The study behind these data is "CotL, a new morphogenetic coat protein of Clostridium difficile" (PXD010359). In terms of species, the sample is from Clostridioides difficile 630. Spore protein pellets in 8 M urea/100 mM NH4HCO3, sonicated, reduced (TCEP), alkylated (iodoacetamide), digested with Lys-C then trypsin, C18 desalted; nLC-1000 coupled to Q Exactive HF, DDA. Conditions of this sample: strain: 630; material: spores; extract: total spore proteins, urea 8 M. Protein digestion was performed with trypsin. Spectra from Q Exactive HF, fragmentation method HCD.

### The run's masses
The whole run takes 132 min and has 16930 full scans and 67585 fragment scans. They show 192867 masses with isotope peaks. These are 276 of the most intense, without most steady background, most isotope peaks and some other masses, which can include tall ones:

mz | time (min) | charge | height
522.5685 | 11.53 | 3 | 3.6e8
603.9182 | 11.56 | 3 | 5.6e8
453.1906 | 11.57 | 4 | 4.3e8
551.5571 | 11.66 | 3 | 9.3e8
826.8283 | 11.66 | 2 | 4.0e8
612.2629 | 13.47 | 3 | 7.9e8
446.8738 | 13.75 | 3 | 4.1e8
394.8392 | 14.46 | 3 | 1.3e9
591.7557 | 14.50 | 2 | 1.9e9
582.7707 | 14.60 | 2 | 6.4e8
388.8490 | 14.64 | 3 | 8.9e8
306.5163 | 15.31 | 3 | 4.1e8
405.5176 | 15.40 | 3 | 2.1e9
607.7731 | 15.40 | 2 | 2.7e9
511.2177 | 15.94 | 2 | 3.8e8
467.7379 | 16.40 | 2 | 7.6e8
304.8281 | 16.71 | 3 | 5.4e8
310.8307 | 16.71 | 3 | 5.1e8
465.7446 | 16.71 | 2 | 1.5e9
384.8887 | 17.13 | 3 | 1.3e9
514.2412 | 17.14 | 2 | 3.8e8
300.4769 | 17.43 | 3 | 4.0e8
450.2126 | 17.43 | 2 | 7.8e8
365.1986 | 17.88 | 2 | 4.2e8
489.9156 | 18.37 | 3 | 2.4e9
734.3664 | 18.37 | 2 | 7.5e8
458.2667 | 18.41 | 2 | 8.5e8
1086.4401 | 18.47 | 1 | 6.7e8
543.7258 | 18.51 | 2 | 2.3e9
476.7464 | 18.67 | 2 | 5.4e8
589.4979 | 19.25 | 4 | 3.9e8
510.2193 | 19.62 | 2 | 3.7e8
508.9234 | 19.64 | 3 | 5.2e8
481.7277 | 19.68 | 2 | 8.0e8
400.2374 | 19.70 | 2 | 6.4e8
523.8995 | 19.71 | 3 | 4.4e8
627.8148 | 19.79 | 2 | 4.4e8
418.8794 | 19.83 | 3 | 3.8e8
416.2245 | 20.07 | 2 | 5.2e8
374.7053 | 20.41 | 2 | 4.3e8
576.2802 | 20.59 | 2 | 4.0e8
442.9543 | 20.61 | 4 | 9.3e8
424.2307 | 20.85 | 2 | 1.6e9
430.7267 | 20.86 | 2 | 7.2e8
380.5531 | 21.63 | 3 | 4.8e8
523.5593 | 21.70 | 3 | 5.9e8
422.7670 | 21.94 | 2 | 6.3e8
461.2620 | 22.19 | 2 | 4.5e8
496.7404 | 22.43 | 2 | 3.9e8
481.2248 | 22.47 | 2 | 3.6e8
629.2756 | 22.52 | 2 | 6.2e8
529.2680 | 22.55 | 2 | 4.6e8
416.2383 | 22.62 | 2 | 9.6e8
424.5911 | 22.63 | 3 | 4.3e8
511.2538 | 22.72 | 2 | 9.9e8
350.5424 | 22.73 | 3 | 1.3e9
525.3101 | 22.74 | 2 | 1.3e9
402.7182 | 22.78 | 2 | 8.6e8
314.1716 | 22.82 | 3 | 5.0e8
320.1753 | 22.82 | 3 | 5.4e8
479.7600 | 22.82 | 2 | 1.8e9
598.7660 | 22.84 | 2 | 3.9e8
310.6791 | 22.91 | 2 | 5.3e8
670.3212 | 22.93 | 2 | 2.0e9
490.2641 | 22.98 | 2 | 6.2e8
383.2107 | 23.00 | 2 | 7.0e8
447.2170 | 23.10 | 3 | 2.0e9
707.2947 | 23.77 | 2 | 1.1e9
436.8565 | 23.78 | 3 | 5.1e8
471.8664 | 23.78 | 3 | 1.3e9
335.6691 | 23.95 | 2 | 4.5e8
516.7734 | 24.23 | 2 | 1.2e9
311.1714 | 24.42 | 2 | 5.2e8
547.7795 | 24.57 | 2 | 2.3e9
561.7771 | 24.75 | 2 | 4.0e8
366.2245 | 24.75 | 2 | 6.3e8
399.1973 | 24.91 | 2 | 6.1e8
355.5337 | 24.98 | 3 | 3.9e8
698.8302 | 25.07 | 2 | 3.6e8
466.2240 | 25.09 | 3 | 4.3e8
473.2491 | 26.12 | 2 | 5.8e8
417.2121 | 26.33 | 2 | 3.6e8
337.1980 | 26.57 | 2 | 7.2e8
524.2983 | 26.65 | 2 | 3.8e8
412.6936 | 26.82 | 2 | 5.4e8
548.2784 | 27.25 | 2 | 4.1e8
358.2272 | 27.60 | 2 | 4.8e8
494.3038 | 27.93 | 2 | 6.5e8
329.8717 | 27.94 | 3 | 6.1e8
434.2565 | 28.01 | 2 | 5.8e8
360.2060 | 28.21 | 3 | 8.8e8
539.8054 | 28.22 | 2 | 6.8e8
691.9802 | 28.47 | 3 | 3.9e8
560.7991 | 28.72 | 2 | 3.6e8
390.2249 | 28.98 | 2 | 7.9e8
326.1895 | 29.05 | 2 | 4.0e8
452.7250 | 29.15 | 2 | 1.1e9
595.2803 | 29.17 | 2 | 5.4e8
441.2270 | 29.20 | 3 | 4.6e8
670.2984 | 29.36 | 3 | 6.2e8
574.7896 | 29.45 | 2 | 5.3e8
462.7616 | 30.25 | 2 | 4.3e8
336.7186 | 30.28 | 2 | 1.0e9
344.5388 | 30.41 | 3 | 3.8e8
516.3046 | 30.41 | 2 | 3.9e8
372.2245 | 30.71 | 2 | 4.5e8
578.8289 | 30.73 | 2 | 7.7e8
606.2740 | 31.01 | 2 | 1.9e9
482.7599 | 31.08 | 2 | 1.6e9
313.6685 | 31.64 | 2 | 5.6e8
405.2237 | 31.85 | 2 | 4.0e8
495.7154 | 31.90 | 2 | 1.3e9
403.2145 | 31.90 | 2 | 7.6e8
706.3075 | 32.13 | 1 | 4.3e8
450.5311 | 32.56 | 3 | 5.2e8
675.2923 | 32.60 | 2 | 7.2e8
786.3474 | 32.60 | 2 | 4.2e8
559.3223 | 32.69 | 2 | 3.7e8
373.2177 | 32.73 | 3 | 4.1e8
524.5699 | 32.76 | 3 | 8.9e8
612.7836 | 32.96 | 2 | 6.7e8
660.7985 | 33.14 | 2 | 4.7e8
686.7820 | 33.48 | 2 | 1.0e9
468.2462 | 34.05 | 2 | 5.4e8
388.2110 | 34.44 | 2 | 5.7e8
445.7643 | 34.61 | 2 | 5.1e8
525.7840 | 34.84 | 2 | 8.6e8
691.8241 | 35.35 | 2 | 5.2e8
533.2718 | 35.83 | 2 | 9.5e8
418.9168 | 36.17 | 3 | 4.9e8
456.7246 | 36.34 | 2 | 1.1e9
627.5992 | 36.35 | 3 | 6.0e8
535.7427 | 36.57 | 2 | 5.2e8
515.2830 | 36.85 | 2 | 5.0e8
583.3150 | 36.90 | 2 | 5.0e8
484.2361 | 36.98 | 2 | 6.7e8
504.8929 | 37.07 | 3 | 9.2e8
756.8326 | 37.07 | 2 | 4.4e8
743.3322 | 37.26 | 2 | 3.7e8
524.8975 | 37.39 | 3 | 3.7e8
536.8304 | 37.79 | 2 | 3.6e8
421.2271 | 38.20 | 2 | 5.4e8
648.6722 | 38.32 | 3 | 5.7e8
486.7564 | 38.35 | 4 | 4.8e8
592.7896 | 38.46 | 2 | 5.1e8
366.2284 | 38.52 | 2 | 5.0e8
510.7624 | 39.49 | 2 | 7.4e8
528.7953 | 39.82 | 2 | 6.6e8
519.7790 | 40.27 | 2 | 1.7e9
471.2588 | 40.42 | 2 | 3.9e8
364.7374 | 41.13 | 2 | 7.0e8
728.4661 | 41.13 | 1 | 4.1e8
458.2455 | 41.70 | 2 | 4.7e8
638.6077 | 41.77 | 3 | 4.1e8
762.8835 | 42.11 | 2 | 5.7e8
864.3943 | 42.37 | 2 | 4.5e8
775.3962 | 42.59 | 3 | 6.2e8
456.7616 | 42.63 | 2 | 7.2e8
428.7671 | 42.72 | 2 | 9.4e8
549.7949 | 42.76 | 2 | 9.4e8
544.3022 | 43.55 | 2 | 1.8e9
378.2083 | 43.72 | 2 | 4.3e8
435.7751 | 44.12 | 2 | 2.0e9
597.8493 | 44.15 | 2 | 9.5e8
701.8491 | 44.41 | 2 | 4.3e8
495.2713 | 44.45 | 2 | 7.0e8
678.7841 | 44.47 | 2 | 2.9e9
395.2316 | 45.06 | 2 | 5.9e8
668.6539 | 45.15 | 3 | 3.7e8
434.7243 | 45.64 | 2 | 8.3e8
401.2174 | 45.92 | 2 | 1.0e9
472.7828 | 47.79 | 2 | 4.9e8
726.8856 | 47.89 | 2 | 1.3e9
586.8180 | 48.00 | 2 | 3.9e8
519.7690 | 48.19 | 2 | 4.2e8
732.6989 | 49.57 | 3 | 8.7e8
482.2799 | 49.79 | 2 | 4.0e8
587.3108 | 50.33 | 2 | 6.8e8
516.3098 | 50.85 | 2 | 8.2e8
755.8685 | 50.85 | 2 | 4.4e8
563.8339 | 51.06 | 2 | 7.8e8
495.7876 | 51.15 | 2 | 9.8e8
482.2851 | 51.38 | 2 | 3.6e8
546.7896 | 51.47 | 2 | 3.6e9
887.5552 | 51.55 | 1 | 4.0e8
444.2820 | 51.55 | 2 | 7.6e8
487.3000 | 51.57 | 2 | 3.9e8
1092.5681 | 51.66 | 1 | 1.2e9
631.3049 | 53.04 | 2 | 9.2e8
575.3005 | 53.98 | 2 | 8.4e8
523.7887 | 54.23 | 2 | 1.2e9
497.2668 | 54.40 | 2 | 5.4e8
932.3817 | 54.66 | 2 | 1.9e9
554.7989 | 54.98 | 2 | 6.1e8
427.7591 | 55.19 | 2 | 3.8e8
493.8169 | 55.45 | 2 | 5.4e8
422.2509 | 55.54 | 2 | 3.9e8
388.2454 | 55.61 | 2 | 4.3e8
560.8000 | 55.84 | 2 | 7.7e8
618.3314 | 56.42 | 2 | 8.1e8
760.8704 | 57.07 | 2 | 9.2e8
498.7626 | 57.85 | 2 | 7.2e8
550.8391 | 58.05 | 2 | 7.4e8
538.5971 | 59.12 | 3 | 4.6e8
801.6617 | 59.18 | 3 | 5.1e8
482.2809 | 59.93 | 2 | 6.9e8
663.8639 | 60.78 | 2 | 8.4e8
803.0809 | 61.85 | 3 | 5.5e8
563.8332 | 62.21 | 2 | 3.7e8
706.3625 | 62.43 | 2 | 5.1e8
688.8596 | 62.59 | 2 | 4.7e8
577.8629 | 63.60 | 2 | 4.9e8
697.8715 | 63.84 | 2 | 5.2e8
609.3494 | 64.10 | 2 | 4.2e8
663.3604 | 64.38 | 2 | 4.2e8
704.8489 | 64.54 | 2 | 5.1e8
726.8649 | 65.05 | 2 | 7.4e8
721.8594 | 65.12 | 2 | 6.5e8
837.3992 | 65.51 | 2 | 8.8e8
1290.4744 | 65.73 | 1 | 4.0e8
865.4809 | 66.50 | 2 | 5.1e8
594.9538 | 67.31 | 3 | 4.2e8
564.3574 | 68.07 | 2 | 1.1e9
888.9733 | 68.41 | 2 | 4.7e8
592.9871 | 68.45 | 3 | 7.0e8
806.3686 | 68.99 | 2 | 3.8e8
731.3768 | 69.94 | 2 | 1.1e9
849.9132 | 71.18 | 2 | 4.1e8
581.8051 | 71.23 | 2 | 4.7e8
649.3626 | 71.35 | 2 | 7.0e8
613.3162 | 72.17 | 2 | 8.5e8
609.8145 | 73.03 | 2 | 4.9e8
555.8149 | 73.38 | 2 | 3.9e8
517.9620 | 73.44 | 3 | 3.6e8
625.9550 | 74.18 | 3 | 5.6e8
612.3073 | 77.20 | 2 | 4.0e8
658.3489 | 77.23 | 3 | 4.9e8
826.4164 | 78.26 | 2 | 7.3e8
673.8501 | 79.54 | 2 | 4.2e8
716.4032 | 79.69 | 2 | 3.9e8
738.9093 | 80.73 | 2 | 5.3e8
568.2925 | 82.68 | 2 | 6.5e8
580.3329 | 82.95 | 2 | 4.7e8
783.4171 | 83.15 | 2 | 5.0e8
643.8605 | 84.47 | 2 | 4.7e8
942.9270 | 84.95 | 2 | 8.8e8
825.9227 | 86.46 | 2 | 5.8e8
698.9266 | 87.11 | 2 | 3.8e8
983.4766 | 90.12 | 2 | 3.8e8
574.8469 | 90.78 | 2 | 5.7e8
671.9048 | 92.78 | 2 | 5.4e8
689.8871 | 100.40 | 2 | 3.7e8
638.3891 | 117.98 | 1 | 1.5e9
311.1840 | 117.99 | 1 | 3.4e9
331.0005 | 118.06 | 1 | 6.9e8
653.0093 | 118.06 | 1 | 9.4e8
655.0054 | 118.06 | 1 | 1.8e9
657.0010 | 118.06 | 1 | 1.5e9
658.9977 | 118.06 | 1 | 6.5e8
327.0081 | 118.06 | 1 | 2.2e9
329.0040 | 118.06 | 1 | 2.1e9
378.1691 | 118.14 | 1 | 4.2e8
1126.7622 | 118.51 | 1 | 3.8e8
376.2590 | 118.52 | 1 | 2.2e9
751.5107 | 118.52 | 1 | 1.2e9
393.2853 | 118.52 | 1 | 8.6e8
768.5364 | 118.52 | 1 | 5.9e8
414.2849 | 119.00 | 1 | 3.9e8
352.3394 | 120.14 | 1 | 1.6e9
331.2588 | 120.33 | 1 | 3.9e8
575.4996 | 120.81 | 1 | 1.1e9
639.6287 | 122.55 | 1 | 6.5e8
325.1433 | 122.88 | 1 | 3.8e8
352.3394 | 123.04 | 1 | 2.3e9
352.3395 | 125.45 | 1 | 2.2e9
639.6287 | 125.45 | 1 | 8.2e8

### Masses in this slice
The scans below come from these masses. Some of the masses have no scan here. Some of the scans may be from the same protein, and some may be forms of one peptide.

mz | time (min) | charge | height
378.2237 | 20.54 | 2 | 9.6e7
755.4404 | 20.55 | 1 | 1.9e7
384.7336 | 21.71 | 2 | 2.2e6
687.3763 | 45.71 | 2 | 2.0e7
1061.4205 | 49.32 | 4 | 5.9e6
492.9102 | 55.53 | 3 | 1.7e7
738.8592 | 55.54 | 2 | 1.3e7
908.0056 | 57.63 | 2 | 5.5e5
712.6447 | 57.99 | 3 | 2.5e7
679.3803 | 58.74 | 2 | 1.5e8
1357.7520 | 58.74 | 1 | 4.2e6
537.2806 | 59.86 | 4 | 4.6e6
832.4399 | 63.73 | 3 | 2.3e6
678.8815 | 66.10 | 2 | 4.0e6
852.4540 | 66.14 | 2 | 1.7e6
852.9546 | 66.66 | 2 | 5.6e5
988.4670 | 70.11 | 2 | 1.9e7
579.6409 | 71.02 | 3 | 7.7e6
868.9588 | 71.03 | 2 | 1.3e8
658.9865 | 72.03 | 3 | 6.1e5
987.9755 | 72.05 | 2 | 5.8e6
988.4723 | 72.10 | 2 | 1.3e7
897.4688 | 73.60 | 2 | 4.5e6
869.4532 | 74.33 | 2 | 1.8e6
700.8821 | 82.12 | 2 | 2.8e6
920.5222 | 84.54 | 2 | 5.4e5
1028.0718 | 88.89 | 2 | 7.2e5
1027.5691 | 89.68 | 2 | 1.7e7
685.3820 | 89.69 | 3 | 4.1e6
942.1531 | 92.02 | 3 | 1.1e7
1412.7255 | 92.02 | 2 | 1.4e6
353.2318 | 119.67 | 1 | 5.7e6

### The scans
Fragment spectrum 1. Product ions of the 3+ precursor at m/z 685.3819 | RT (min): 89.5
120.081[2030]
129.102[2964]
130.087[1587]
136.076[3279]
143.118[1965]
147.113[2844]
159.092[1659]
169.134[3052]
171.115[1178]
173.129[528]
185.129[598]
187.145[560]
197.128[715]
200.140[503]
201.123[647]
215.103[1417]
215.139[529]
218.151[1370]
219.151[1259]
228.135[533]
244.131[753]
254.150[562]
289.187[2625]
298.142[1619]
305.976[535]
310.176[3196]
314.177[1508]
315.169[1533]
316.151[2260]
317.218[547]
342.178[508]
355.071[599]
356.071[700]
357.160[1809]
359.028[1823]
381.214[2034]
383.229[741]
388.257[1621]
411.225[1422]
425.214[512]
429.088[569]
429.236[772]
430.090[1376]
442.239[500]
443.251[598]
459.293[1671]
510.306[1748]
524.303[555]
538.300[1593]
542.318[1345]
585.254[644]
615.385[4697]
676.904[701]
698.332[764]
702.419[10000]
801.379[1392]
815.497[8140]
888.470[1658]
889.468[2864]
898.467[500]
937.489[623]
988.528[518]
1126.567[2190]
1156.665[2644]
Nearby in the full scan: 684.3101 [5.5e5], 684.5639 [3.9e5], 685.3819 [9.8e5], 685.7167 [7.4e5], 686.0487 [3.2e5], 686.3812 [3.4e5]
Interpreted peaks: 129.102: y1-H2O | 130.087: y1-NH3 | 143.118: internal-GI-CO | 147.113: y1 | 169.134: internal-PV-CO | 171.115: internal-GI | 187.145: internal-TI-CO | 197.128: internal-PV | 200.140: y2-H2O | 201.123: y2-NH3 | 215.103: b2 | 215.139: internal-TI | 218.151: y2 | 228.135: internal-GGI | 244.131: internal-SGV | 254.150: internal-PVG | 289.187: y3 | 298.142: b3-H2O | 315.169: internal-SGVA | 316.151: b3 | 357.160: internal-C[Carbamidomethyl]PV | 388.257: y4 | 411.225: b4-H2O | 425.214: internal-PVGGGG | 429.236: b4 | 443.251: internal-DTIL | 459.293: y5 | 524.303: b5-H2O | 542.318: b5 | 615.385: y7 | 676.904: y16^2+ | 702.419: y8 | 815.497: y9 | 898.467: b8 | 937.489: b9-H2O | 1126.567: b12 | 1156.665: y14
Proposed peptides:
1. VDTILC[Carbamidomethyl]PVGGGGIISGVAVAAK, confident

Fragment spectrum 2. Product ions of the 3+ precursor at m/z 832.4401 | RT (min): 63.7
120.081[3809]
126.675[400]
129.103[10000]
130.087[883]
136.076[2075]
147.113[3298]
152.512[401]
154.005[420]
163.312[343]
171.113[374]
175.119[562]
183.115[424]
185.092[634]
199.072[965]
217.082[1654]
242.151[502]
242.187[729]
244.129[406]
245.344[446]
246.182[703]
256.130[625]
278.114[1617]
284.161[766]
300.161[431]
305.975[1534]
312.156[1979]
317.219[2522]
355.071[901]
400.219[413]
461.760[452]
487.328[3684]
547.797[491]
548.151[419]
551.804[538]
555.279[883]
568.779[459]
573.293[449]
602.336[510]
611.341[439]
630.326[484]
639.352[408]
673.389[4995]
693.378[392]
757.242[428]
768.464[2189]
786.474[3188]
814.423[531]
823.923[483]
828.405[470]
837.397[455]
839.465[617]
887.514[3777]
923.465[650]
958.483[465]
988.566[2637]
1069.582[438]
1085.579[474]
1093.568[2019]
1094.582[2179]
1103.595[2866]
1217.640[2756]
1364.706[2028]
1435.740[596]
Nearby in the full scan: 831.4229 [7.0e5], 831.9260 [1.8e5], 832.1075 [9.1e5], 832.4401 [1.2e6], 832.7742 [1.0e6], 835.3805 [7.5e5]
Interpreted peaks: 120.081: imm F | 129.103: y1-H2O | 130.087: y1-NH3 | 147.113: y1 | 171.113: internal-GI | 199.072: b2-H2O | 217.082: b2 | 242.151: internal-GIA | 242.187: internal-IK | 244.129: internal-KN[Deamidated] | 246.182: y2 | 312.156: b3-H2O | 317.219: y3 | 400.219: internal-N[Deamidated]GKV | 487.328: y5 | 555.279: b5-H2O | 573.293: b5 | 673.389: y7 | 768.464: y8-H2O | 786.474: y8 | 839.465: b8-H2O | 887.514: y9 | 988.566: y10 | 1085.579: y11-H2O | 1103.595: y11 | 1217.640: y12 | 1364.706: y13 | 1435.740: y14
Proposed peptides:
1. ESIKN[Deamidated]GKVTTAFNDTTIADGIAVK via the M+1 peak, probable

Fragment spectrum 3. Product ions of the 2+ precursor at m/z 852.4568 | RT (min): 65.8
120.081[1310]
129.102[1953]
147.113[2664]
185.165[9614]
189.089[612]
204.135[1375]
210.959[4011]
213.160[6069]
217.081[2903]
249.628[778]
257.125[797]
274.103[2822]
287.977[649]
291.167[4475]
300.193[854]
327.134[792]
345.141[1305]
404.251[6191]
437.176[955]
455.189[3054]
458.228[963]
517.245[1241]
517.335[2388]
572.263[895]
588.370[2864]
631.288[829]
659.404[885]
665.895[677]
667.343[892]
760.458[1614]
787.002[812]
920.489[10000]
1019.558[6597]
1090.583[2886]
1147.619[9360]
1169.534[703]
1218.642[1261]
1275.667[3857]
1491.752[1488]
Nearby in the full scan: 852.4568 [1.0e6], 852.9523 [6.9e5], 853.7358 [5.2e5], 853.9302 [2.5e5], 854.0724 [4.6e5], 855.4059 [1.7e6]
Interpreted peaks: 129.102: y1-H2O | 147.113: y1 | 185.165: a2 | 189.089: internal-SE-CO | 204.135: y2 | 213.160: b2 | 217.081: internal-SE | 257.125: internal-GAGA | 274.103: internal-SEG | 291.167: y3 | 300.193: b3 | 345.141: internal-SEGA | 404.251: y4 | 517.335: y5 | 588.370: y6 | 659.404: y7 | 667.343: b8-H2O | 760.458: y8 | 920.489: y9 | 1019.558: y10 | 1090.583: y11 | 1147.619: y12 | 1218.642: y13 | 1275.667: y14 | 1491.752: y16
Proposed peptides:
1. IVSEGAGAVC[Carbamidomethyl]TAAILSGK, confident

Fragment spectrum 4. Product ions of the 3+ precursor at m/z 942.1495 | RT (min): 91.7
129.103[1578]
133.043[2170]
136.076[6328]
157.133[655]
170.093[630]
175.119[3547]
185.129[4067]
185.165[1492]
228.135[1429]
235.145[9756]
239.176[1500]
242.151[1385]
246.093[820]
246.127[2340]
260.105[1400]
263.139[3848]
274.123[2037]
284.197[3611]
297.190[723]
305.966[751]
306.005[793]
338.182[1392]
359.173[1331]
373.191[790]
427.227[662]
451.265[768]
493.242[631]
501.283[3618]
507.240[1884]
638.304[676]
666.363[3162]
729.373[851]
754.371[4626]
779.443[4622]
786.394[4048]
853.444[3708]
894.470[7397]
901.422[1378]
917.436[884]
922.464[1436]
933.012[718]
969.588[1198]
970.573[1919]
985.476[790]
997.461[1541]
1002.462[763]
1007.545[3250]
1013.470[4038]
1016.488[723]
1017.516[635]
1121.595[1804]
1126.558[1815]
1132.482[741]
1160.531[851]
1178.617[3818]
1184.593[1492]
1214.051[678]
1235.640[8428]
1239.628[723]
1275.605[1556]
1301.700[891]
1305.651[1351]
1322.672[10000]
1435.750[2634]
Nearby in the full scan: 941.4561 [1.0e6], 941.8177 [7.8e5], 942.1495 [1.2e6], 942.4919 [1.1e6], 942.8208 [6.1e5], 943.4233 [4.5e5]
Interpreted peaks: 133.043: imm C(cam) | 136.076: imm Y | 175.119: y1 | 228.135: internal-NI | 235.145: a2 | 246.127: internal-C[Carbamidomethyl]I-CO | 260.105: internal-VC[Carbamidomethyl] | 263.139: b2 | 274.123: internal-C[Carbamidomethyl]I | 297.190: internal-PAK | 338.182: y2 | 359.173: internal-VVC[Carbamidomethyl] | 373.191: internal-VC[Carbamidomethyl]I | 451.265: y3 | 638.304: b11^2+ | 666.363: y5 | 779.443: y6 | 786.394: b14-NH3^2+ | 894.470: y7 | 917.436: b8 | 1007.545: y8 | 1121.595: y9 | 1178.617: y10 | 1235.640: y11 | 1275.605: b11 | 1305.651: y12-NH3 | 1322.672: y12 | 1435.750: y13
Proposed peptides:
1. YVPAKDENVVC[Carbamidomethyl]IISGGNIDINTLYR via the M+1 peak, confident

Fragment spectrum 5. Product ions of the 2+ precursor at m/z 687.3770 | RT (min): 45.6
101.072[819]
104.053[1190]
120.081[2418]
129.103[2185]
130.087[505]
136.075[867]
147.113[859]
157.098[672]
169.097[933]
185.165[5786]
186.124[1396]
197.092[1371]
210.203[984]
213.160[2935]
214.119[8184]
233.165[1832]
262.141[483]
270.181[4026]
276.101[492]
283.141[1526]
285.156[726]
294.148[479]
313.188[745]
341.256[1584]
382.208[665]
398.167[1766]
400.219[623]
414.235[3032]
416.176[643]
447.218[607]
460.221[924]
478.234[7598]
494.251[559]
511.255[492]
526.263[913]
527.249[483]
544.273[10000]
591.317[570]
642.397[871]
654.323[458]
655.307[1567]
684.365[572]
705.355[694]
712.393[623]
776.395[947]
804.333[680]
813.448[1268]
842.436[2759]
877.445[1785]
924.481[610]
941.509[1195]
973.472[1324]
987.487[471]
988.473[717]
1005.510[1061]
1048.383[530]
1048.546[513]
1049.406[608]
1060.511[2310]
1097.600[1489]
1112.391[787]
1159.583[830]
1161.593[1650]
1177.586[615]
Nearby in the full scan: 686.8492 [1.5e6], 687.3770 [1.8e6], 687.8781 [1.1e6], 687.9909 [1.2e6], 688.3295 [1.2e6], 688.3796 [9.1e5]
Interpreted peaks: 101.072: imm Q | 104.053: imm M | 129.103: y1-H2O | 130.087: y1-NH3 | 147.113: y1 | 157.098: internal-VG | 185.165: a2 | 213.160: b2 | 270.181: b3 | 285.156: internal-GVQ | 294.148: y2 | 414.235: y4-CH4SO | 460.221: y4-H2O | 478.234: y4 | 494.251: y9-H2O^2+ | 544.273: y10-NH3^2+ | 591.317: y5 | 705.355: y6 | 776.395: y7 | 813.448: y8-CH4SO | 877.445: y8 | 941.509: y9-CH4SO | 987.487: y9-H2O | 988.473: y9-NH3 | 1005.510: y9 | 1097.600: y11-CH4SO | 1161.593: y11
Proposed peptides:
1. IVGVQTANIPSM[Oxidation]K, confident
Apparently also in the isolation window: VNVSMGLQPGQDK (2+), giving 214.119: b2 | 262.141: y2 | 313.188: b3 | 400.219: b4 | 447.218: y4 | 842.436: y8 | 973.472: y9 | 1060.511: y10 | 1159.583: y11

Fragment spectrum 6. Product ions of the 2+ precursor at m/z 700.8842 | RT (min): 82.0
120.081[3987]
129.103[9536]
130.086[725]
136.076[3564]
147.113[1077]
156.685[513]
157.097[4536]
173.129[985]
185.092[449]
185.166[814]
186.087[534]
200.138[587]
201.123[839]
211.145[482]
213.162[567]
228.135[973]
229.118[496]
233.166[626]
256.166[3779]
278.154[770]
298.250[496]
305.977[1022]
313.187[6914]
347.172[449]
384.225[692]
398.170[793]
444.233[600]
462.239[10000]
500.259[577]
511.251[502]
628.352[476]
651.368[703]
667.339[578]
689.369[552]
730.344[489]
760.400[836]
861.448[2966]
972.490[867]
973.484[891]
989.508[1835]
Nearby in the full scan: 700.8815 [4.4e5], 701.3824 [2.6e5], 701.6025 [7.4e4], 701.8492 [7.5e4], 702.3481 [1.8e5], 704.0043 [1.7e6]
Interpreted peaks: 129.103: a1 | 130.086: y1-NH3 | 147.113: y1 | 157.097: b1 | 185.092: internal-PS | 186.087: internal-AN | 200.138: internal-VQ-CO | 211.145: internal-IP | 228.135: internal-VQ | 256.166: b2 | 278.154: y2 | 313.187: b3 | 347.172: y3-H2O | 384.225: internal-VGVQ | 444.233: y4-H2O | 462.239: y4 | 689.369: y6 | 760.400: y7 | 861.448: y8 | 972.490: y9-NH3 | 989.508: y9
Proposed peptides:
1. [Carbamyl]-IVGVQTANIPSMK, probable

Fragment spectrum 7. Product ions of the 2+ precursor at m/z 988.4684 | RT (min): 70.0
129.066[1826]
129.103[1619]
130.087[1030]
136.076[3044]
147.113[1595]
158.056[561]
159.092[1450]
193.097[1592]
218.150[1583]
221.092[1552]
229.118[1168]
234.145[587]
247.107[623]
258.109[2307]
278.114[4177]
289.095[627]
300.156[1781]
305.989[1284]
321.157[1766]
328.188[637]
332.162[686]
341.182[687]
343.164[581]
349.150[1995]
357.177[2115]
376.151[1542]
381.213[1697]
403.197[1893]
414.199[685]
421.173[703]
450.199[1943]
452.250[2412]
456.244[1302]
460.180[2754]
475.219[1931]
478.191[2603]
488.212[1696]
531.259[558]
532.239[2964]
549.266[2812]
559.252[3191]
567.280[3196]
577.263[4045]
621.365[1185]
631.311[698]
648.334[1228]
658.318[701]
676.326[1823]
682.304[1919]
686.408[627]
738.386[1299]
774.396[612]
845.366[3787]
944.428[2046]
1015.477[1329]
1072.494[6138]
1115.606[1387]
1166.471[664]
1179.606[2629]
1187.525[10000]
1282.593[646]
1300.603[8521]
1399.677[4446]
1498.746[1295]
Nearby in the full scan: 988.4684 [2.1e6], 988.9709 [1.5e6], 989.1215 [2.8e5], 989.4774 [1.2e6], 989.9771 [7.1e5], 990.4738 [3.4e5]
Interpreted peaks: 129.066: internal-GA | 129.103: y1-H2O | 130.087: y1-NH3 | 136.076: imm Y | 147.113: y1 | 193.097: a2 | 218.150: y2 | 221.092: b2 | 229.118: internal-EV | 258.109: internal-GAE | 278.114: b3 | 300.156: internal-AEV | 321.157: a4 | 328.188: internal-EVV | 343.164: internal-N[Deamidated]GAV | 349.150: b4 | 357.177: internal-GAEV | 381.213: y3 | 421.173: internal-YGAE | 450.199: a5 | 452.250: y4 | 460.180: b5-H2O | 478.191: b5 | 549.266: y5-H2O | 559.252: b6-H2O | 567.280: y5 | 577.263: b6 | 648.334: a7 | 658.318: b7-H2O | 676.326: b7 | 682.304: y6 | 845.366: y7 | 944.428: y8 | 1015.477: y9 | 1072.494: y10 | 1187.525: y11 | 1282.593: y12-H2O | 1300.603: y12 | 1399.677: y13 | 1498.746: y14
Proposed peptides:
1. GYGAEVVLN[Deamidated]GAVYDDAYAK, confident

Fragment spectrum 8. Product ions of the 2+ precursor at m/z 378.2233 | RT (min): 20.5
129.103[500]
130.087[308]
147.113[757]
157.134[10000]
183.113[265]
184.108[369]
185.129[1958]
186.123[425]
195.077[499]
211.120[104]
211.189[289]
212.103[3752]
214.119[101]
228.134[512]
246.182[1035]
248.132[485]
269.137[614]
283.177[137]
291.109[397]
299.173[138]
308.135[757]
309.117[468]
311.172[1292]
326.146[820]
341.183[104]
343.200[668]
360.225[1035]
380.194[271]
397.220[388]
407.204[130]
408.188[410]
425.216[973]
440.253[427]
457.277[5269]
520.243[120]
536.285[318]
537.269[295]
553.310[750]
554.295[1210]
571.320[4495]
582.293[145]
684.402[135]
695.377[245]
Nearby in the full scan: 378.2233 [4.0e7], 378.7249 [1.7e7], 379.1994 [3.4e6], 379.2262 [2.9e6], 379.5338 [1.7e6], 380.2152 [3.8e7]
Interpreted peaks: 129.103: y1-H2O | 130.087: y1-NH3 | 147.113: y1 | 157.134: a2 | 184.108: internal-NP-CO | 185.129: b2 | 186.123: internal-NV-CO | 212.103: internal-NP | 214.119: internal-NV | 228.134: internal-LN | 246.182: y2 | 299.173: b3 | 311.172: internal-PNV | 326.146: internal-NPN | 343.200: y3-NH3 | 360.225: y3 | 425.216: internal-NPNV | 440.253: y4-NH3 | 457.277: y4 | 554.295: y5-NH3 | 571.320: y5 | 684.402: y6
Proposed peptides:
1. ALNPNVK, confident

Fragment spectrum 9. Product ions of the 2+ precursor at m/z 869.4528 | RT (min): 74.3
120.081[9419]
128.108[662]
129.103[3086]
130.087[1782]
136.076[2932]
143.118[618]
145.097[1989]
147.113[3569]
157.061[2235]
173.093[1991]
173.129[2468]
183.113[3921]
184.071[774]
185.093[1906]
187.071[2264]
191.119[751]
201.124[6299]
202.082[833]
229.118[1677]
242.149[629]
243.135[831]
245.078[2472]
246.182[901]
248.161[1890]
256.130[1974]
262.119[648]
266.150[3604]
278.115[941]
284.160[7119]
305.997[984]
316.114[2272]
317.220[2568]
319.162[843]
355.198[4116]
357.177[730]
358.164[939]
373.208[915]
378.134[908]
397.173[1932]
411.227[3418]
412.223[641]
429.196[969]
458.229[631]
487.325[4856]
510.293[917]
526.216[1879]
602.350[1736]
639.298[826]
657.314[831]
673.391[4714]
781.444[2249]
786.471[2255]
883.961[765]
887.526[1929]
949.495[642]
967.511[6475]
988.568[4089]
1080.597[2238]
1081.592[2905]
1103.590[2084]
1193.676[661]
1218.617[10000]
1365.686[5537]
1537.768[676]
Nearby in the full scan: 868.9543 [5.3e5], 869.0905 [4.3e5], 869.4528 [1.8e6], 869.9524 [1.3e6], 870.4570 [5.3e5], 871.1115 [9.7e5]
Interpreted peaks: 120.081: imm F | 129.103: y1-H2O | 130.087: y1-NH3 | 145.097: internal-TA-CO | 147.113: y1 | 173.093: internal-TA | 173.129: a2 | 183.113: b2-H2O | 187.071: internal-AD | 201.124: b2 | 242.149: internal-GIA | 246.182: y2 | 284.160: b3-H2O | 317.220: y3 | 355.198: b4-H2O | 357.177: internal-IADG | 373.208: b4 | 487.325: y5 | 602.350: y6 | 673.391: y7 | 786.471: y8 | 887.526: y9 | 988.568: y10 | 1103.590: y11 | 1218.617: y12 | 1365.686: y13 | 1537.768: y15
Proposed peptides:
1. VTTAFN[Deamidated]DTTIADGIAVK, confident

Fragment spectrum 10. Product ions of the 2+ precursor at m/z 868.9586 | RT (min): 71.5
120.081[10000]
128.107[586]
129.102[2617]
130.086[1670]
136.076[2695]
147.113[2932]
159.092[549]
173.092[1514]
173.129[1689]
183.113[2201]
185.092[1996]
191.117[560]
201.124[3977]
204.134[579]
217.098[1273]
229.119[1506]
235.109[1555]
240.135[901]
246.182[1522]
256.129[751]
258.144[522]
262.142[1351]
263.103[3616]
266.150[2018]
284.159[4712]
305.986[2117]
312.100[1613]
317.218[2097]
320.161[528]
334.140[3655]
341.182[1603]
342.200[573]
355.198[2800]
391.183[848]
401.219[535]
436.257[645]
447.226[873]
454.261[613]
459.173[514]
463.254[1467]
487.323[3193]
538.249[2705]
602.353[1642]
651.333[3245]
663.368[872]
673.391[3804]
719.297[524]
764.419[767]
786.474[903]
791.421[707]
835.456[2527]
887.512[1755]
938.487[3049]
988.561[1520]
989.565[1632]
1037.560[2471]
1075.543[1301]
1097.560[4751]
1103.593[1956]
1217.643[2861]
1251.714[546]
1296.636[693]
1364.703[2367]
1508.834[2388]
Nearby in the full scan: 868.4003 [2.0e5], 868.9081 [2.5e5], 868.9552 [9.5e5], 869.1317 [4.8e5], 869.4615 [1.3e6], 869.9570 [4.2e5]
Compared with scan 9, the neutral mass is about 0.99 Da lighter. The peaks in common include scan 9's y3, y5, y6, y7, y8, y9, y10 and y11. Moved by the same mass: that scan's y12 to 1217.643, y13 to 1364.703.
Interpreted peaks: 120.081: imm F | 129.102: y1-H2O | 130.086: y1-NH3 | 147.113: y1 | 173.092: internal-TA | 173.129: a2 | 183.113: b2-H2O | 201.124: b2 | 246.182: y2 | 284.159: b3-H2O | 317.218: y3 | 320.161: internal-TAF | 355.198: b4-H2O | 487.323: y5 | 602.353: y6 | 673.391: y7 | 786.474: y8 | 887.512: y9 | 988.561: y10 | 989.565: y10 isotope | 1103.593: y11 | 1217.643: y12 | 1364.703: y13
Proposed peptides:
1. VTTAFNDTTIADGIAVK, confident

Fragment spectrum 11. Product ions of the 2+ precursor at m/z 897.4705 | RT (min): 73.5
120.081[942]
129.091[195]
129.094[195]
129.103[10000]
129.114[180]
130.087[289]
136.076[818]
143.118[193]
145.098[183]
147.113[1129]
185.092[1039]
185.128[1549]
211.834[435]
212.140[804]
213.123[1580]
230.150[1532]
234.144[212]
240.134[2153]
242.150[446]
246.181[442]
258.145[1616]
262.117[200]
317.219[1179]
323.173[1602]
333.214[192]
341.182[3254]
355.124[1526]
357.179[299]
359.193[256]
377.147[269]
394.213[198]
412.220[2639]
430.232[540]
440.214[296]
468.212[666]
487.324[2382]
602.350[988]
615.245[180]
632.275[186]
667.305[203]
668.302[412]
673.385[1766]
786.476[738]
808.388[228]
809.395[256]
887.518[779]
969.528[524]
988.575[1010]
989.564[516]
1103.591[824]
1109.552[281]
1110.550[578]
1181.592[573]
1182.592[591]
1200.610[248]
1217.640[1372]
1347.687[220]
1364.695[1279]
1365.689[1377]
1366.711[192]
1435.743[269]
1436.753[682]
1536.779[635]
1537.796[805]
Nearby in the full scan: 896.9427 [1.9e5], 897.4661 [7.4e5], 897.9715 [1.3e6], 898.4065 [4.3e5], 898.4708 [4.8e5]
Compared with scan 10, the neutral mass is about 57.02 Da heavier. Shared peaks include scan 10's y6, y7, y8, y9, y10, y11, y12 and y13. Moved by the same mass: scan 10's b2 to 258.145.
Interpreted peaks: 120.081: imm F | 129.103: a1 | 130.087: y1-NH3 | 147.113: y1 | 185.128: internal-IA | 230.150: a2 | 240.134: b2-H2O | 242.150: internal-GIA | 246.181: y2 | 258.145: b2 | 262.117: internal-FN | 317.219: y3 | 341.182: b3-H2O | 357.179: internal-IADG | 359.193: b3 | 377.147: internal-FND | 412.220: b4-H2O | 430.232: b4 | 487.324: y5 | 602.350: y6 | 673.385: y7 | 786.476: y8 | 887.518: y9 | 988.575: y10 | 1103.591: y11 | 1200.610: y12-NH3 | 1217.640: y12 | 1347.687: y13-NH3 | 1364.695: y13 | 1365.689: y13 isotope | 1435.743: y14 | 1536.779: y15
Proposed peptides:
1. [Carbamidomethyl]-VTTAFNDTTIADGIAVK, likely

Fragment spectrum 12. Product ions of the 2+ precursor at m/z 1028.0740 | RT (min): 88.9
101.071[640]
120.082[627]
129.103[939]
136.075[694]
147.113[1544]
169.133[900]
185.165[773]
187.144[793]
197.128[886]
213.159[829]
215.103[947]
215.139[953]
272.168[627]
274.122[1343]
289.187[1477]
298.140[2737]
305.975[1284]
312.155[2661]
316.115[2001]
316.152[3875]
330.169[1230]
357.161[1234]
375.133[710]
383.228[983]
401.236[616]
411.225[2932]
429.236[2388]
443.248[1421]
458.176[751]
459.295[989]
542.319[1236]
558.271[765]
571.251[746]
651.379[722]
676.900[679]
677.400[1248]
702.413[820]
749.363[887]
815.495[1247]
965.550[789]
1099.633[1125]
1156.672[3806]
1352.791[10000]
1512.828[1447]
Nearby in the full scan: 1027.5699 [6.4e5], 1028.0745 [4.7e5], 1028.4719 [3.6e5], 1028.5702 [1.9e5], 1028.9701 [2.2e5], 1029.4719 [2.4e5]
Interpreted peaks: 129.103: y1-H2O | 147.113: y1 | 169.133: internal-PV-CO | 187.144: internal-TI-CO | 197.128: internal-PV | 215.103: b2 | 215.139: internal-TI | 274.122: internal-LC[Carbamidomethyl] | 289.187: y3 | 298.140: b3-H2O | 312.155: internal-DTI-H2O | 316.152: b3 | 330.169: internal-DTI | 357.161: internal-C[Carbamidomethyl]PV | 411.225: b4-H2O | 429.236: b4 | 443.248: internal-DTIL | 459.295: y5 | 542.319: b5 | 676.900: y16^2+ | 677.400: y16^2+ isotope | 702.413: y8 | 815.495: y9 | 1156.672: y14 | 1352.791: y16 | 1512.828: y17
Proposed peptides:
1. VDTILC[Carbamidomethyl]PVGGGGIISGVAVAAK via the M+1 peak, confident

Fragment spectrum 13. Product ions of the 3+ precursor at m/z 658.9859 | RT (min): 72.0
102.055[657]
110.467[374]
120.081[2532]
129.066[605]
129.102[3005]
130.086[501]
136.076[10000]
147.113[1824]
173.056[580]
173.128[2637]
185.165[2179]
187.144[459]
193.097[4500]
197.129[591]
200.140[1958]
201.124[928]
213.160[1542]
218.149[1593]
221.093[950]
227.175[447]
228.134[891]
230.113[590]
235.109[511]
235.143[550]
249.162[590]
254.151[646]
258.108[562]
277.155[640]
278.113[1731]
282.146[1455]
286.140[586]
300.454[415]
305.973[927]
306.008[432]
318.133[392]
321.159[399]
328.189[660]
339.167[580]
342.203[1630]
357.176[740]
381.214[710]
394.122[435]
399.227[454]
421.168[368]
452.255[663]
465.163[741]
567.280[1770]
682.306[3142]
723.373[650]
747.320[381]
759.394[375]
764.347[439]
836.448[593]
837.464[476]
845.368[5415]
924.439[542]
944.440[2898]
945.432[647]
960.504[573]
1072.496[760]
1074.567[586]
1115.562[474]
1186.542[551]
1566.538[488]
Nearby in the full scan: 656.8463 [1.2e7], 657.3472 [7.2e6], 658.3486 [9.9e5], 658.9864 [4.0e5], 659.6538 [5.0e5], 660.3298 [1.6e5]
Against scan 7, the neutral mass is about 0.99 Da lighter. The peaks in common include scan 7's y2, y3, y4, y5, y6, y7, y8 and y10. Shifted by that mass: that scan's y11 to 1186.542.
Interpreted peaks: 102.055: imm E | 129.066: internal-GA | 129.102: y1-H2O | 130.086: y1-NH3 | 136.076: imm Y | 147.113: y1 | 185.165: internal-VL-CO | 193.097: a2 | 200.140: y2-H2O | 201.124: y2-NH3 | 213.160: internal-VL | 218.149: y2 | 221.093: b2 | 228.134: internal-LN | 235.109: internal-AY | 258.108: internal-GAE | 278.113: b3 | 328.189: internal-EVV | 357.176: internal-GAEV | 381.214: y3 | 394.122: internal-YDD | 399.227: internal-AEVV | 452.255: y4 | 465.163: internal-YDDA | 567.280: y5 | 682.306: y6 | 845.368: y7 | 944.440: y8 | 1072.496: y10 | 1186.542: y11
Proposed peptides:
1. GYGAEVVLNGAVYDDAYAK, confident

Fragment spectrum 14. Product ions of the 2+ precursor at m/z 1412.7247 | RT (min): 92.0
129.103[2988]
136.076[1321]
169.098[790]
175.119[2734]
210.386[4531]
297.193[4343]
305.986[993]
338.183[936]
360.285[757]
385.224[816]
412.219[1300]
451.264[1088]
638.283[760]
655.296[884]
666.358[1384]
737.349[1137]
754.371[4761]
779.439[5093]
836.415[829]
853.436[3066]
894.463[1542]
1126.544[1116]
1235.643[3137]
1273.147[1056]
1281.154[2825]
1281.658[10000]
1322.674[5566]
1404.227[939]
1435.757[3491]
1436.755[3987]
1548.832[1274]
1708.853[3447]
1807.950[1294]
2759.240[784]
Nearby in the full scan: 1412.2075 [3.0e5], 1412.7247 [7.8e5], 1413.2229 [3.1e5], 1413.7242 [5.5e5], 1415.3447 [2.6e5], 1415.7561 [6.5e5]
Interpreted peaks: 136.076: imm Y | 169.098: internal-PA | 175.119: y1 | 297.193: internal-PAK | 338.183: y2 | 412.219: internal-PAKD | 451.264: y3 | 666.358: y5 | 779.439: y6 | 894.463: y7 | 1235.643: y11 | 1281.154: y23^2+ | 1281.658: y23^2+ isotope | 1322.674: y12 | 1435.757: y13 | 1436.755: y13 isotope | 1548.832: y14 | 1708.853: y15 | 1807.950: y16
Proposed peptides:
1. YVPAKDENVVC[Carbamidomethyl]IISGGNIDINTLYR via the M+1 peak, confident

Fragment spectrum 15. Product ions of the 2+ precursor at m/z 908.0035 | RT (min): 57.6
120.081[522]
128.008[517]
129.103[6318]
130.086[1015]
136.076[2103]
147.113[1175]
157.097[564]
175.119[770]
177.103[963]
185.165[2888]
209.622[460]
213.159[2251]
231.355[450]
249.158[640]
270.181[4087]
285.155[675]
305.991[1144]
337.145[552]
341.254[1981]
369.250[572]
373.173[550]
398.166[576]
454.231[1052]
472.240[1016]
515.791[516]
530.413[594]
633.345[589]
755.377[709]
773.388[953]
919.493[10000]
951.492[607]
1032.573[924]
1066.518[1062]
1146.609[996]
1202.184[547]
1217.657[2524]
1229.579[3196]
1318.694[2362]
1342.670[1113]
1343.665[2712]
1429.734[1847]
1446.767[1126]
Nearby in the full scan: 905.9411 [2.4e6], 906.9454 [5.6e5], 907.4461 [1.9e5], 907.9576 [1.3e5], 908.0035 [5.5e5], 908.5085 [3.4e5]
Compared with scan 5, this peptide measures about 441.25 Da heavier. Shared peaks include scan 5's b2, b3 and y1. Moved by the same mass: scan 5's y4 to 919.493 (y8 here), y5 to 1032.573 (y9 here), y6 to 1146.609 (y10 here), y7 to 1217.657 (y11 here), y8 to 1318.694 (y12 here).
Interpreted peaks: 129.103: y1-H2O | 130.086: y1-NH3 | 147.113: y1 | 157.097: internal-VG | 185.165: a2 | 213.159: b2 | 270.181: b3 | 285.155: internal-GVQ | 341.254: a4 | 369.250: b4 | 919.493: y8 | 1032.573: y9 | 1146.609: y10 | 1217.657: y11 | 1318.694: y12 | 1429.734: y13-NH3 | 1446.767: y13
Proposed peptides:
1. IVGVQTANIPSMKESIK, confident

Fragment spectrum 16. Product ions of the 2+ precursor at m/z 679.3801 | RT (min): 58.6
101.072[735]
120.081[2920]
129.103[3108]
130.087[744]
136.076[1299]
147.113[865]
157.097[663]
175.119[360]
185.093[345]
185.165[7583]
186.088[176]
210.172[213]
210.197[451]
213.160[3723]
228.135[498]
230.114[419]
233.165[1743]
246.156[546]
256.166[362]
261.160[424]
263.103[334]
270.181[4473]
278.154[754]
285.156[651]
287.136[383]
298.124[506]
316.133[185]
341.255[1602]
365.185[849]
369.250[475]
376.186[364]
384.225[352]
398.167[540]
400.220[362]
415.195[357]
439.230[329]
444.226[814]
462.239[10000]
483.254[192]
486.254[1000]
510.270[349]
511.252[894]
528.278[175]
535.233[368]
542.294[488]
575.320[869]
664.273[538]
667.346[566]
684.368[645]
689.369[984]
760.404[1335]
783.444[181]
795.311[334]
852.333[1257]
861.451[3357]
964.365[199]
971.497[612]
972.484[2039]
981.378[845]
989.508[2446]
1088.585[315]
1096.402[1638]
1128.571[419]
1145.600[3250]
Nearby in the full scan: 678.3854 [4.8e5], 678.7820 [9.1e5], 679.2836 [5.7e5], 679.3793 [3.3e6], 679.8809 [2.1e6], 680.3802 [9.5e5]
Against scan 5, the neutral mass is about 15.99 Da lighter. The peaks in common include that scan's b2, b3 and y1. Moved by the same mass: scan 5's y2 to 278.154, y4 to 462.239, y5 to 575.320, y6 to 689.369, y7 to 760.404.
Interpreted peaks: 101.072: imm Q | 129.103: y1-H2O | 130.087: y1-NH3 | 147.113: y1 | 157.097: internal-VG | 185.093: internal-PS | 185.165: a2 | 186.088: internal-AN | 213.160: b2 | 228.135: internal-VQ | 230.114: internal-QT | 256.166: internal-VGV | 270.181: b3 | 278.154: y2 | 285.156: internal-GVQ | 287.136: internal-TAN | 298.124: internal-PSM-H2O | 316.133: internal-PSM | 341.255: a4 | 365.185: y3 | 369.250: b4 | 384.225: internal-VGVQ | 400.220: internal-VQTA | 415.195: internal-QTAN | 444.226: y4-H2O | 462.239: y4 | 486.254: y9-H2O^2+ | 575.320: y5 | 689.369: y6 | 760.404: y7 | 783.444: b8 | 861.451: y8 | 971.497: y9-H2O | 972.484: y9-NH3 | 989.508: y9 | 1088.585: y10 | 1128.571: y11-NH3 | 1145.600: y11
Proposed peptides:
1. IVGVQTANIPSMK, confident

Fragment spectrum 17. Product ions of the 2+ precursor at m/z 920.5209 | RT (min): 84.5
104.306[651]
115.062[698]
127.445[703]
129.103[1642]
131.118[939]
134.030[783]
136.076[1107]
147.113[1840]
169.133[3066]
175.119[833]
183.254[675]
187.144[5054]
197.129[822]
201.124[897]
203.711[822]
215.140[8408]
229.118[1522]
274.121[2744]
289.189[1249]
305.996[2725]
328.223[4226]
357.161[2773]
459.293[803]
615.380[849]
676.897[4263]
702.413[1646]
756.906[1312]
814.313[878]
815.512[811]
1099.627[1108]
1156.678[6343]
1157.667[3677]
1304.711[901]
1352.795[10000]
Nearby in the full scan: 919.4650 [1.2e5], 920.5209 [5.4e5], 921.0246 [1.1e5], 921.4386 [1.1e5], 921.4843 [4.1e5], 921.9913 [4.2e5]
Compared with scan 1, the neutral mass is about 214.10 Da lighter. Recurring here: that scan's y1, y3, y5, y7, y8, y9, y14 and y16^2+. Shifted by that mass: scan 1's b4 to 215.140 (b2 here), b5 to 328.223 (b3 here).
Interpreted peaks: 129.103: y1-H2O | 147.113: y1 | 187.144: a2 | 197.129: b2-H2O | 201.124: y2-NH3 | 215.140: b2 | 274.121: internal-LC[Carbamidomethyl] | 289.189: y3 | 328.223: b3 | 357.161: internal-C[Carbamidomethyl]PV | 459.293: y5 | 615.380: y7 | 676.897: y16^2+ | 702.413: y8 | 756.906: y17^2+ | 815.512: y9 | 1099.627: y13 | 1156.678: y14 | 1352.795: y16
Proposed peptides:
1. TILC[Carbamidomethyl]PVGGGGIISGVAVAAK, confident

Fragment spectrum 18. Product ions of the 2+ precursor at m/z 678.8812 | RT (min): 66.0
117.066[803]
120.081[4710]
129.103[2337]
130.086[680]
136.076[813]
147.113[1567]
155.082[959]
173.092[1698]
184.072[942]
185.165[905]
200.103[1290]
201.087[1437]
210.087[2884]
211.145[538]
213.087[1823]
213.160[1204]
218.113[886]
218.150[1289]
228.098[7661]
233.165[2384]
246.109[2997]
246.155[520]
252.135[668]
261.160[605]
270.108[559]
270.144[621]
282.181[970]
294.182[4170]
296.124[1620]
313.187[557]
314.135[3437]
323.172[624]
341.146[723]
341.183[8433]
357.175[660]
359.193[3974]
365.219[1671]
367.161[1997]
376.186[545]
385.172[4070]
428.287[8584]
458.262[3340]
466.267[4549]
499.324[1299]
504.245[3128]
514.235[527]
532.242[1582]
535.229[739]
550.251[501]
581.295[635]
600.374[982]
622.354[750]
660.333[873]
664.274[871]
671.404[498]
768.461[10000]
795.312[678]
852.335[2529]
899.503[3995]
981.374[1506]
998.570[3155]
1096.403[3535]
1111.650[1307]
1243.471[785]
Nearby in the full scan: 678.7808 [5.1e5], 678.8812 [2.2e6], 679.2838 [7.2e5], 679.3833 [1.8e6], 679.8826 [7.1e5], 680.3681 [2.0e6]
Interpreted peaks: 117.066: a1 | 129.103: y1-H2O | 130.086: y1-NH3 | 147.113: y1 | 155.082: internal-AT-H2O | 173.092: internal-AT | 185.165: internal-IV-CO | 211.145: internal-PL | 213.160: internal-IV | 218.113: a2 | 218.150: y2 | 228.098: b2-H2O | 246.109: b2 | 252.135: internal-PAT-H2O | 270.144: internal-PAT | 282.181: internal-APL | 341.183: b3-H2O | 359.193: b3 | 428.287: y4 | 458.262: b4 | 499.324: y5 | 600.374: y6 | 671.404: y7 | 768.461: y8 | 899.503: y9 | 998.570: y10 | 1111.650: y11
Proposed peptides:
1. [Carbamidomethyl]-STIVMPATAPLAK, likely

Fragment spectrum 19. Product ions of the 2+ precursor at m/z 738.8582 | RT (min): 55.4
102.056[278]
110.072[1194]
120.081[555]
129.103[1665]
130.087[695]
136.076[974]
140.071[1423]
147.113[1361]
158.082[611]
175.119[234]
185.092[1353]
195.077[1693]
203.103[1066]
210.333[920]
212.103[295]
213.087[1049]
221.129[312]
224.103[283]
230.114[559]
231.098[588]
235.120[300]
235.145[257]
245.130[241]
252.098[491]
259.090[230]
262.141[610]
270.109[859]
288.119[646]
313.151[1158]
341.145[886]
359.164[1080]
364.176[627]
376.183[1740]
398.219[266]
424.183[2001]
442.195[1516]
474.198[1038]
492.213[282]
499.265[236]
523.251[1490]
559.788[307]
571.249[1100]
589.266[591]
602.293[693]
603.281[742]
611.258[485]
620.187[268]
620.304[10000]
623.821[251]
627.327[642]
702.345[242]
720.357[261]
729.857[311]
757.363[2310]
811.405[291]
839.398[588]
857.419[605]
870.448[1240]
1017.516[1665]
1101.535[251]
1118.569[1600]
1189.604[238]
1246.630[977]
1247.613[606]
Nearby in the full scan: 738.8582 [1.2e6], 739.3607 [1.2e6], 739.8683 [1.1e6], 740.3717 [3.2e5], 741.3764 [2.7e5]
Interpreted peaks: 102.056: a1 | 110.072: imm H | 120.081: imm F | 129.103: y1-H2O | 130.087: y1-NH3 | 147.113: y1 | 203.103: a2 | 212.103: internal-TGA-H2O | 213.087: b2-H2O | 230.114: internal-TGA | 231.098: b2 | 235.120: internal-HP | 245.130: internal-PF | 262.141: y2 | 270.109: b3-H2O | 288.119: b3 | 341.145: b4-H2O | 376.183: y3 | 398.219: internal-FLH | 442.195: b5-H2O | 474.198: internal-PFND | 499.265: internal-TFLH | 523.251: y4 | 559.788: y9^2+ | 589.266: b6-H2O | 602.293: y5-H2O | 603.281: y5-NH3 | 620.304: y5 | 623.821: y11^2+ | 702.345: b7-H2O | 720.357: b7 | 729.857: prec-H2O^2+ | 757.363: y6 | 839.398: b8-H2O | 857.419: b8 | 870.448: y7 | 1017.516: y8 | 1101.535: b10 | 1118.569: y9 | 1189.604: y10 | 1246.630: y11
Proposed peptides:
1. ETGATFLHPFNDK, confident

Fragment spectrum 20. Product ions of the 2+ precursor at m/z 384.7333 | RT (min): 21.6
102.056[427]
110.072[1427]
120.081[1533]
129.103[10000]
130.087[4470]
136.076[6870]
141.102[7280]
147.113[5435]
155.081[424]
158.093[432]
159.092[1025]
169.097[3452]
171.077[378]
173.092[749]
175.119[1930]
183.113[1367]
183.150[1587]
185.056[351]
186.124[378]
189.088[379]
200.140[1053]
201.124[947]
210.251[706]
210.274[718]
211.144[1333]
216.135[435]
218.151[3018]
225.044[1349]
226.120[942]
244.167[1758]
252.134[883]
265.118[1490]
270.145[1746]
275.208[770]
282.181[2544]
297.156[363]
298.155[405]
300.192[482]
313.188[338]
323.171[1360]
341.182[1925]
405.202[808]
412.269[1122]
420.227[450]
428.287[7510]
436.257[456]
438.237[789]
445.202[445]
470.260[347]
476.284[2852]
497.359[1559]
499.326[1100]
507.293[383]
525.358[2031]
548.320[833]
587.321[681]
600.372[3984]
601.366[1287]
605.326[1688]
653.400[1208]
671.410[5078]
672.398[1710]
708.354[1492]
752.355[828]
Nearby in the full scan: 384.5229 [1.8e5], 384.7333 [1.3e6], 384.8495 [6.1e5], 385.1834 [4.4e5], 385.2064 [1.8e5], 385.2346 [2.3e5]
Interpreted peaks: 129.103: y1-H2O | 130.087: y1-NH3 | 141.102: a2 | 147.113: y1 | 155.081: internal-AT-H2O | 169.097: b2 | 173.092: internal-AT | 183.150: internal-PL-CO | 200.140: y2-H2O | 201.124: y2-NH3 | 211.144: internal-PL | 218.151: y2 | 252.134: b3-H2O | 270.145: b3 | 282.181: internal-APL | 313.188: a4 | 323.171: b4-H2O | 341.182: b4 | 420.227: b5-H2O | 428.287: y4 | 438.237: b5 | 499.326: y5 | 600.372: y6 | 653.400: y7-H2O | 671.410: y7
Proposed peptides:
1. PATAPLAK, confident

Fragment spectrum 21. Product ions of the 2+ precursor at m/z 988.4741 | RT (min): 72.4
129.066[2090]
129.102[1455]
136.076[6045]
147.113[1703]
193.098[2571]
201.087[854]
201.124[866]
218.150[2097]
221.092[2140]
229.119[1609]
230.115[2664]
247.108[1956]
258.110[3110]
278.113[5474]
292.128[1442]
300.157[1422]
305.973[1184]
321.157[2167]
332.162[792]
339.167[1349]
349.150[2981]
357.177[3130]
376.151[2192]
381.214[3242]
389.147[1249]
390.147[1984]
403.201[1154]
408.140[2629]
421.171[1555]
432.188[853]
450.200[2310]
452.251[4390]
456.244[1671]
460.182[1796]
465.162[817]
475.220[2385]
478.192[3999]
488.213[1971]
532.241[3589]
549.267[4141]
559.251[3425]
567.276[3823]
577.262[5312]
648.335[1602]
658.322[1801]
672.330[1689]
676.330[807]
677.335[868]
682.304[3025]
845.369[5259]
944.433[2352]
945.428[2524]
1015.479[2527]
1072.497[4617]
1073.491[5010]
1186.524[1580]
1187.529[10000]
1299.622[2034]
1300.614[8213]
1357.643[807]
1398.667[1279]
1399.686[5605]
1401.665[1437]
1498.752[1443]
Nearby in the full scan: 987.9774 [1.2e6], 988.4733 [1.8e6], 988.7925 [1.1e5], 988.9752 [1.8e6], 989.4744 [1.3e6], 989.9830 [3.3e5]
The same precursor as scan 7, but 2 min later. Recurring here: scan 7's y7, y8, y9, y10, y11, y12, y13 and y14.
Interpreted peaks: 129.066: internal-GA | 129.102: y1-H2O | 136.076: imm Y | 147.113: y1 | 193.098: a2 | 201.087: internal-AE | 201.124: y2-NH3 | 218.150: y2 | 221.092: b2 | 229.119: internal-EV | 258.110: internal-GAE | 278.113: b3 | 292.128: internal-YGA | 300.157: internal-AEV | 321.157: a4 | 349.150: b4 | 357.177: internal-GAEV | 381.214: y3 | 421.171: internal-YGAE | 450.200: a5 | 452.251: y4 | 460.182: b5-H2O | 465.162: internal-YDDA | 478.192: b5 | 549.267: y5-H2O | 559.251: b6-H2O | 567.276: y5 | 577.262: b6 | 648.335: a7 | 658.322: b7-H2O | 676.330: b7 | 682.304: y6 | 845.369: y7 | 944.433: y8 | 1015.479: y9 | 1072.497: y10 | 1187.529: y11 | 1300.614: y12 | 1399.686: y13 | 1498.752: y14
Proposed peptides:
1. GYGAEVVLN[Deamidated]GAVYDDAYAK, probable

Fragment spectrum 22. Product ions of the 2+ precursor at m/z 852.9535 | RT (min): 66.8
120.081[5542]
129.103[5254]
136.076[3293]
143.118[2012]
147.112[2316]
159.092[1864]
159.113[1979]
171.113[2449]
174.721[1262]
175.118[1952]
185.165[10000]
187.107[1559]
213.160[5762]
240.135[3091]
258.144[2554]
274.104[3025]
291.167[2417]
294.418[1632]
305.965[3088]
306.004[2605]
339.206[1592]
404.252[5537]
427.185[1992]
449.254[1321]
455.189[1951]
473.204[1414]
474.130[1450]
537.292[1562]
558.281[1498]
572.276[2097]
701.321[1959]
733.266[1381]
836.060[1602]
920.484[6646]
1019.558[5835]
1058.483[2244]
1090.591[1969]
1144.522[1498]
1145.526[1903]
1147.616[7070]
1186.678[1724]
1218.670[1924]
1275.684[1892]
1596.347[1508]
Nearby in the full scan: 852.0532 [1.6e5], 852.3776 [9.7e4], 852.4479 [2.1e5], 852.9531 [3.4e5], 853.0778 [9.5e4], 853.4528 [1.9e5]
Interpreted peaks: 129.103: y1-H2O | 143.118: internal-AV-CO | 147.112: y1 | 171.113: internal-AV | 185.165: a2 | 187.107: y2-NH3 | 213.160: b2 | 240.135: internal-LSG-H2O | 258.144: internal-LSG | 274.104: internal-SEG | 291.167: y3 | 404.252: y4 | 537.292: y11-NH3^2+ | 920.484: y9 | 1019.558: y10 | 1090.591: y11 | 1147.616: y12 | 1218.670: y13 | 1275.684: y14
Proposed peptides:
1. IVSEGAGAVC[Carbamidomethyl]TAAILSGK via the M+1 peak, confident

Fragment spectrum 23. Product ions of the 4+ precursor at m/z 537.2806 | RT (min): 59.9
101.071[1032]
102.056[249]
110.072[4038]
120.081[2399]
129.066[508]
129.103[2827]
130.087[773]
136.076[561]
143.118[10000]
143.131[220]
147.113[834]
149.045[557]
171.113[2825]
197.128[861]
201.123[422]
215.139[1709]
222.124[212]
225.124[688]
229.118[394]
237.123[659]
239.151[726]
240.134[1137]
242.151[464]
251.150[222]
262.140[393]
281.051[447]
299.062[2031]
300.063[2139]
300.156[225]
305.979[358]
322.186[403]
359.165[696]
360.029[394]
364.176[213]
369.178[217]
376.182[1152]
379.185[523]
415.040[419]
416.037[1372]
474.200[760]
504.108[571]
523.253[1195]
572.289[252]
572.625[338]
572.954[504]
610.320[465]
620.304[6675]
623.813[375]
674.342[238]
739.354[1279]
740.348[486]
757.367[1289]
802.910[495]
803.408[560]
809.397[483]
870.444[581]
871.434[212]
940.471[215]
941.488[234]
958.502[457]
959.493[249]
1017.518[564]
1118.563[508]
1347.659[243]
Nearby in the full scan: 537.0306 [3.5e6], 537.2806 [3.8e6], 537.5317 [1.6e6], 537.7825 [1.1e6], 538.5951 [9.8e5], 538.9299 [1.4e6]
Interpreted peaks: 101.071: imm Q | 102.056: imm E | 110.072: imm H | 120.081: imm F | 129.066: internal-GA | 129.103: y1-H2O | 130.087: y1-NH3 | 143.118: a2 | 147.113: y1 | 171.113: b2 | 201.123: internal-VE-CO | 229.118: internal-VE | 242.151: internal-IQ | 251.150: internal-LH | 262.140: y2 | 300.156: b3 | 376.182: y3 | 379.185: y6^2+ | 474.200: internal-PFND | 523.253: y4 | 620.304: y5 | 623.813: y11^2+ | 674.342: y12^2+ | 739.354: y6-H2O | 757.367: y6 | 802.910: y14^2+ | 803.408: b15-NH3^2+ | 870.444: y7 | 1017.518: y8 | 1118.563: y9 | 1347.659: y12
Proposed peptides:
1. AVEIQKETGATFLHPFNDK via the M+1 peak, confident

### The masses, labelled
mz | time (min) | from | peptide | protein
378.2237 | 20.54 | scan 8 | ALNPNVK | tdcB
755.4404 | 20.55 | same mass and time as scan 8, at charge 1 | ALNPNVK | tdcB
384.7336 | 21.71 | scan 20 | PATAPLAK | tdcB
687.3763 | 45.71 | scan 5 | IVGVQTANIPSM[Oxidation]K | tdcB
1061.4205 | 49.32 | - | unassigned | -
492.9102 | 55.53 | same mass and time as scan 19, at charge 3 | ETGATFLHPFNDK | tdcB
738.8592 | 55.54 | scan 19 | ETGATFLHPFNDK | tdcB
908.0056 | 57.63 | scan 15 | IVGVQTANIPSMKESIK | tdcB
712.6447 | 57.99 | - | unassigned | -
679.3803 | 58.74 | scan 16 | IVGVQTANIPSMK | tdcB
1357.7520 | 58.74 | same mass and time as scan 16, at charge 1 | IVGVQTANIPSMK | tdcB
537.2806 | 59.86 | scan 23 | AVEIQKETGATFLHPFNDK via the M+1 peak | tdcB
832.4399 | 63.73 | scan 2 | ESIKN[Deamidated]GKVTTAFNDTTIADGIAVK via the M+1 peak | tdcB
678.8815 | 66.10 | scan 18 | [Carbamidomethyl]-STIVMPATAPLAK (uncertain) | tdcB, if the peptide is right
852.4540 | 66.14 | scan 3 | IVSEGAGAVC[Carbamidomethyl]TAAILSGK | tdcB
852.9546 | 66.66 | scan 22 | IVSEGAGAVC[Carbamidomethyl]TAAILSGK via the M+1 peak | tdcB
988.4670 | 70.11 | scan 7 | GYGAEVVLN[Deamidated]GAVYDDAYAK | tdcB
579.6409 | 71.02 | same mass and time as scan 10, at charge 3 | VTTAFNDTTIADGIAVK | tdcB
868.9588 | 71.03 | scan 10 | VTTAFNDTTIADGIAVK | tdcB
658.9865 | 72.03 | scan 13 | GYGAEVVLNGAVYDDAYAK | tdcB
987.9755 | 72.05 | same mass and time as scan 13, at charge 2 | GYGAEVVLNGAVYDDAYAK | tdcB
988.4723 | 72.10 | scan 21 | GYGAEVVLN[Deamidated]GAVYDDAYAK | tdcB
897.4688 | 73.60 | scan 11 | [Carbamidomethyl]-VTTAFNDTTIADGIAVK (uncertain) | tdcB, if the peptide is right
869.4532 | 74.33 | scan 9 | VTTAFN[Deamidated]DTTIADGIAVK | tdcB
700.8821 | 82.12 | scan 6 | [Carbamyl]-IVGVQTANIPSMK | tdcB
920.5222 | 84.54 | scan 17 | TILC[Carbamidomethyl]PVGGGGIISGVAVAAK | tdcB
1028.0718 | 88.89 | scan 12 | VDTILC[Carbamidomethyl]PVGGGGIISGVAVAAK via the M+1 peak | tdcB
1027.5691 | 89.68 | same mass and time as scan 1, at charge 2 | VDTILC[Carbamidomethyl]PVGGGGIISGVAVAAK | tdcB
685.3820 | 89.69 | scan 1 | VDTILC[Carbamidomethyl]PVGGGGIISGVAVAAK | tdcB
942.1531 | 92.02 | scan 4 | YVPAKDENVVC[Carbamidomethyl]IISGGNIDINTLYR via the M+1 peak | tdcB
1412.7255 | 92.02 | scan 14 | YVPAKDENVVC[Carbamidomethyl]IISGGNIDINTLYR via the M+1 peak | tdcB
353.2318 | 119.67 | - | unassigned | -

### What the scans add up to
- Scans 1, 2, 3, 4, 5, 6, 7, 8, 9, 10, 12, 13, 14, 15, 16, 17, 19, 20, 21, 22 and 23: 13 peptides of L-threonine dehydratase catabolic TdcB (tdcB, Q182J9). These scans cover residues 101-108, 114-151, 172-237 and 275-317 of its 405 residues. Scans 11 and 18 may belong here too.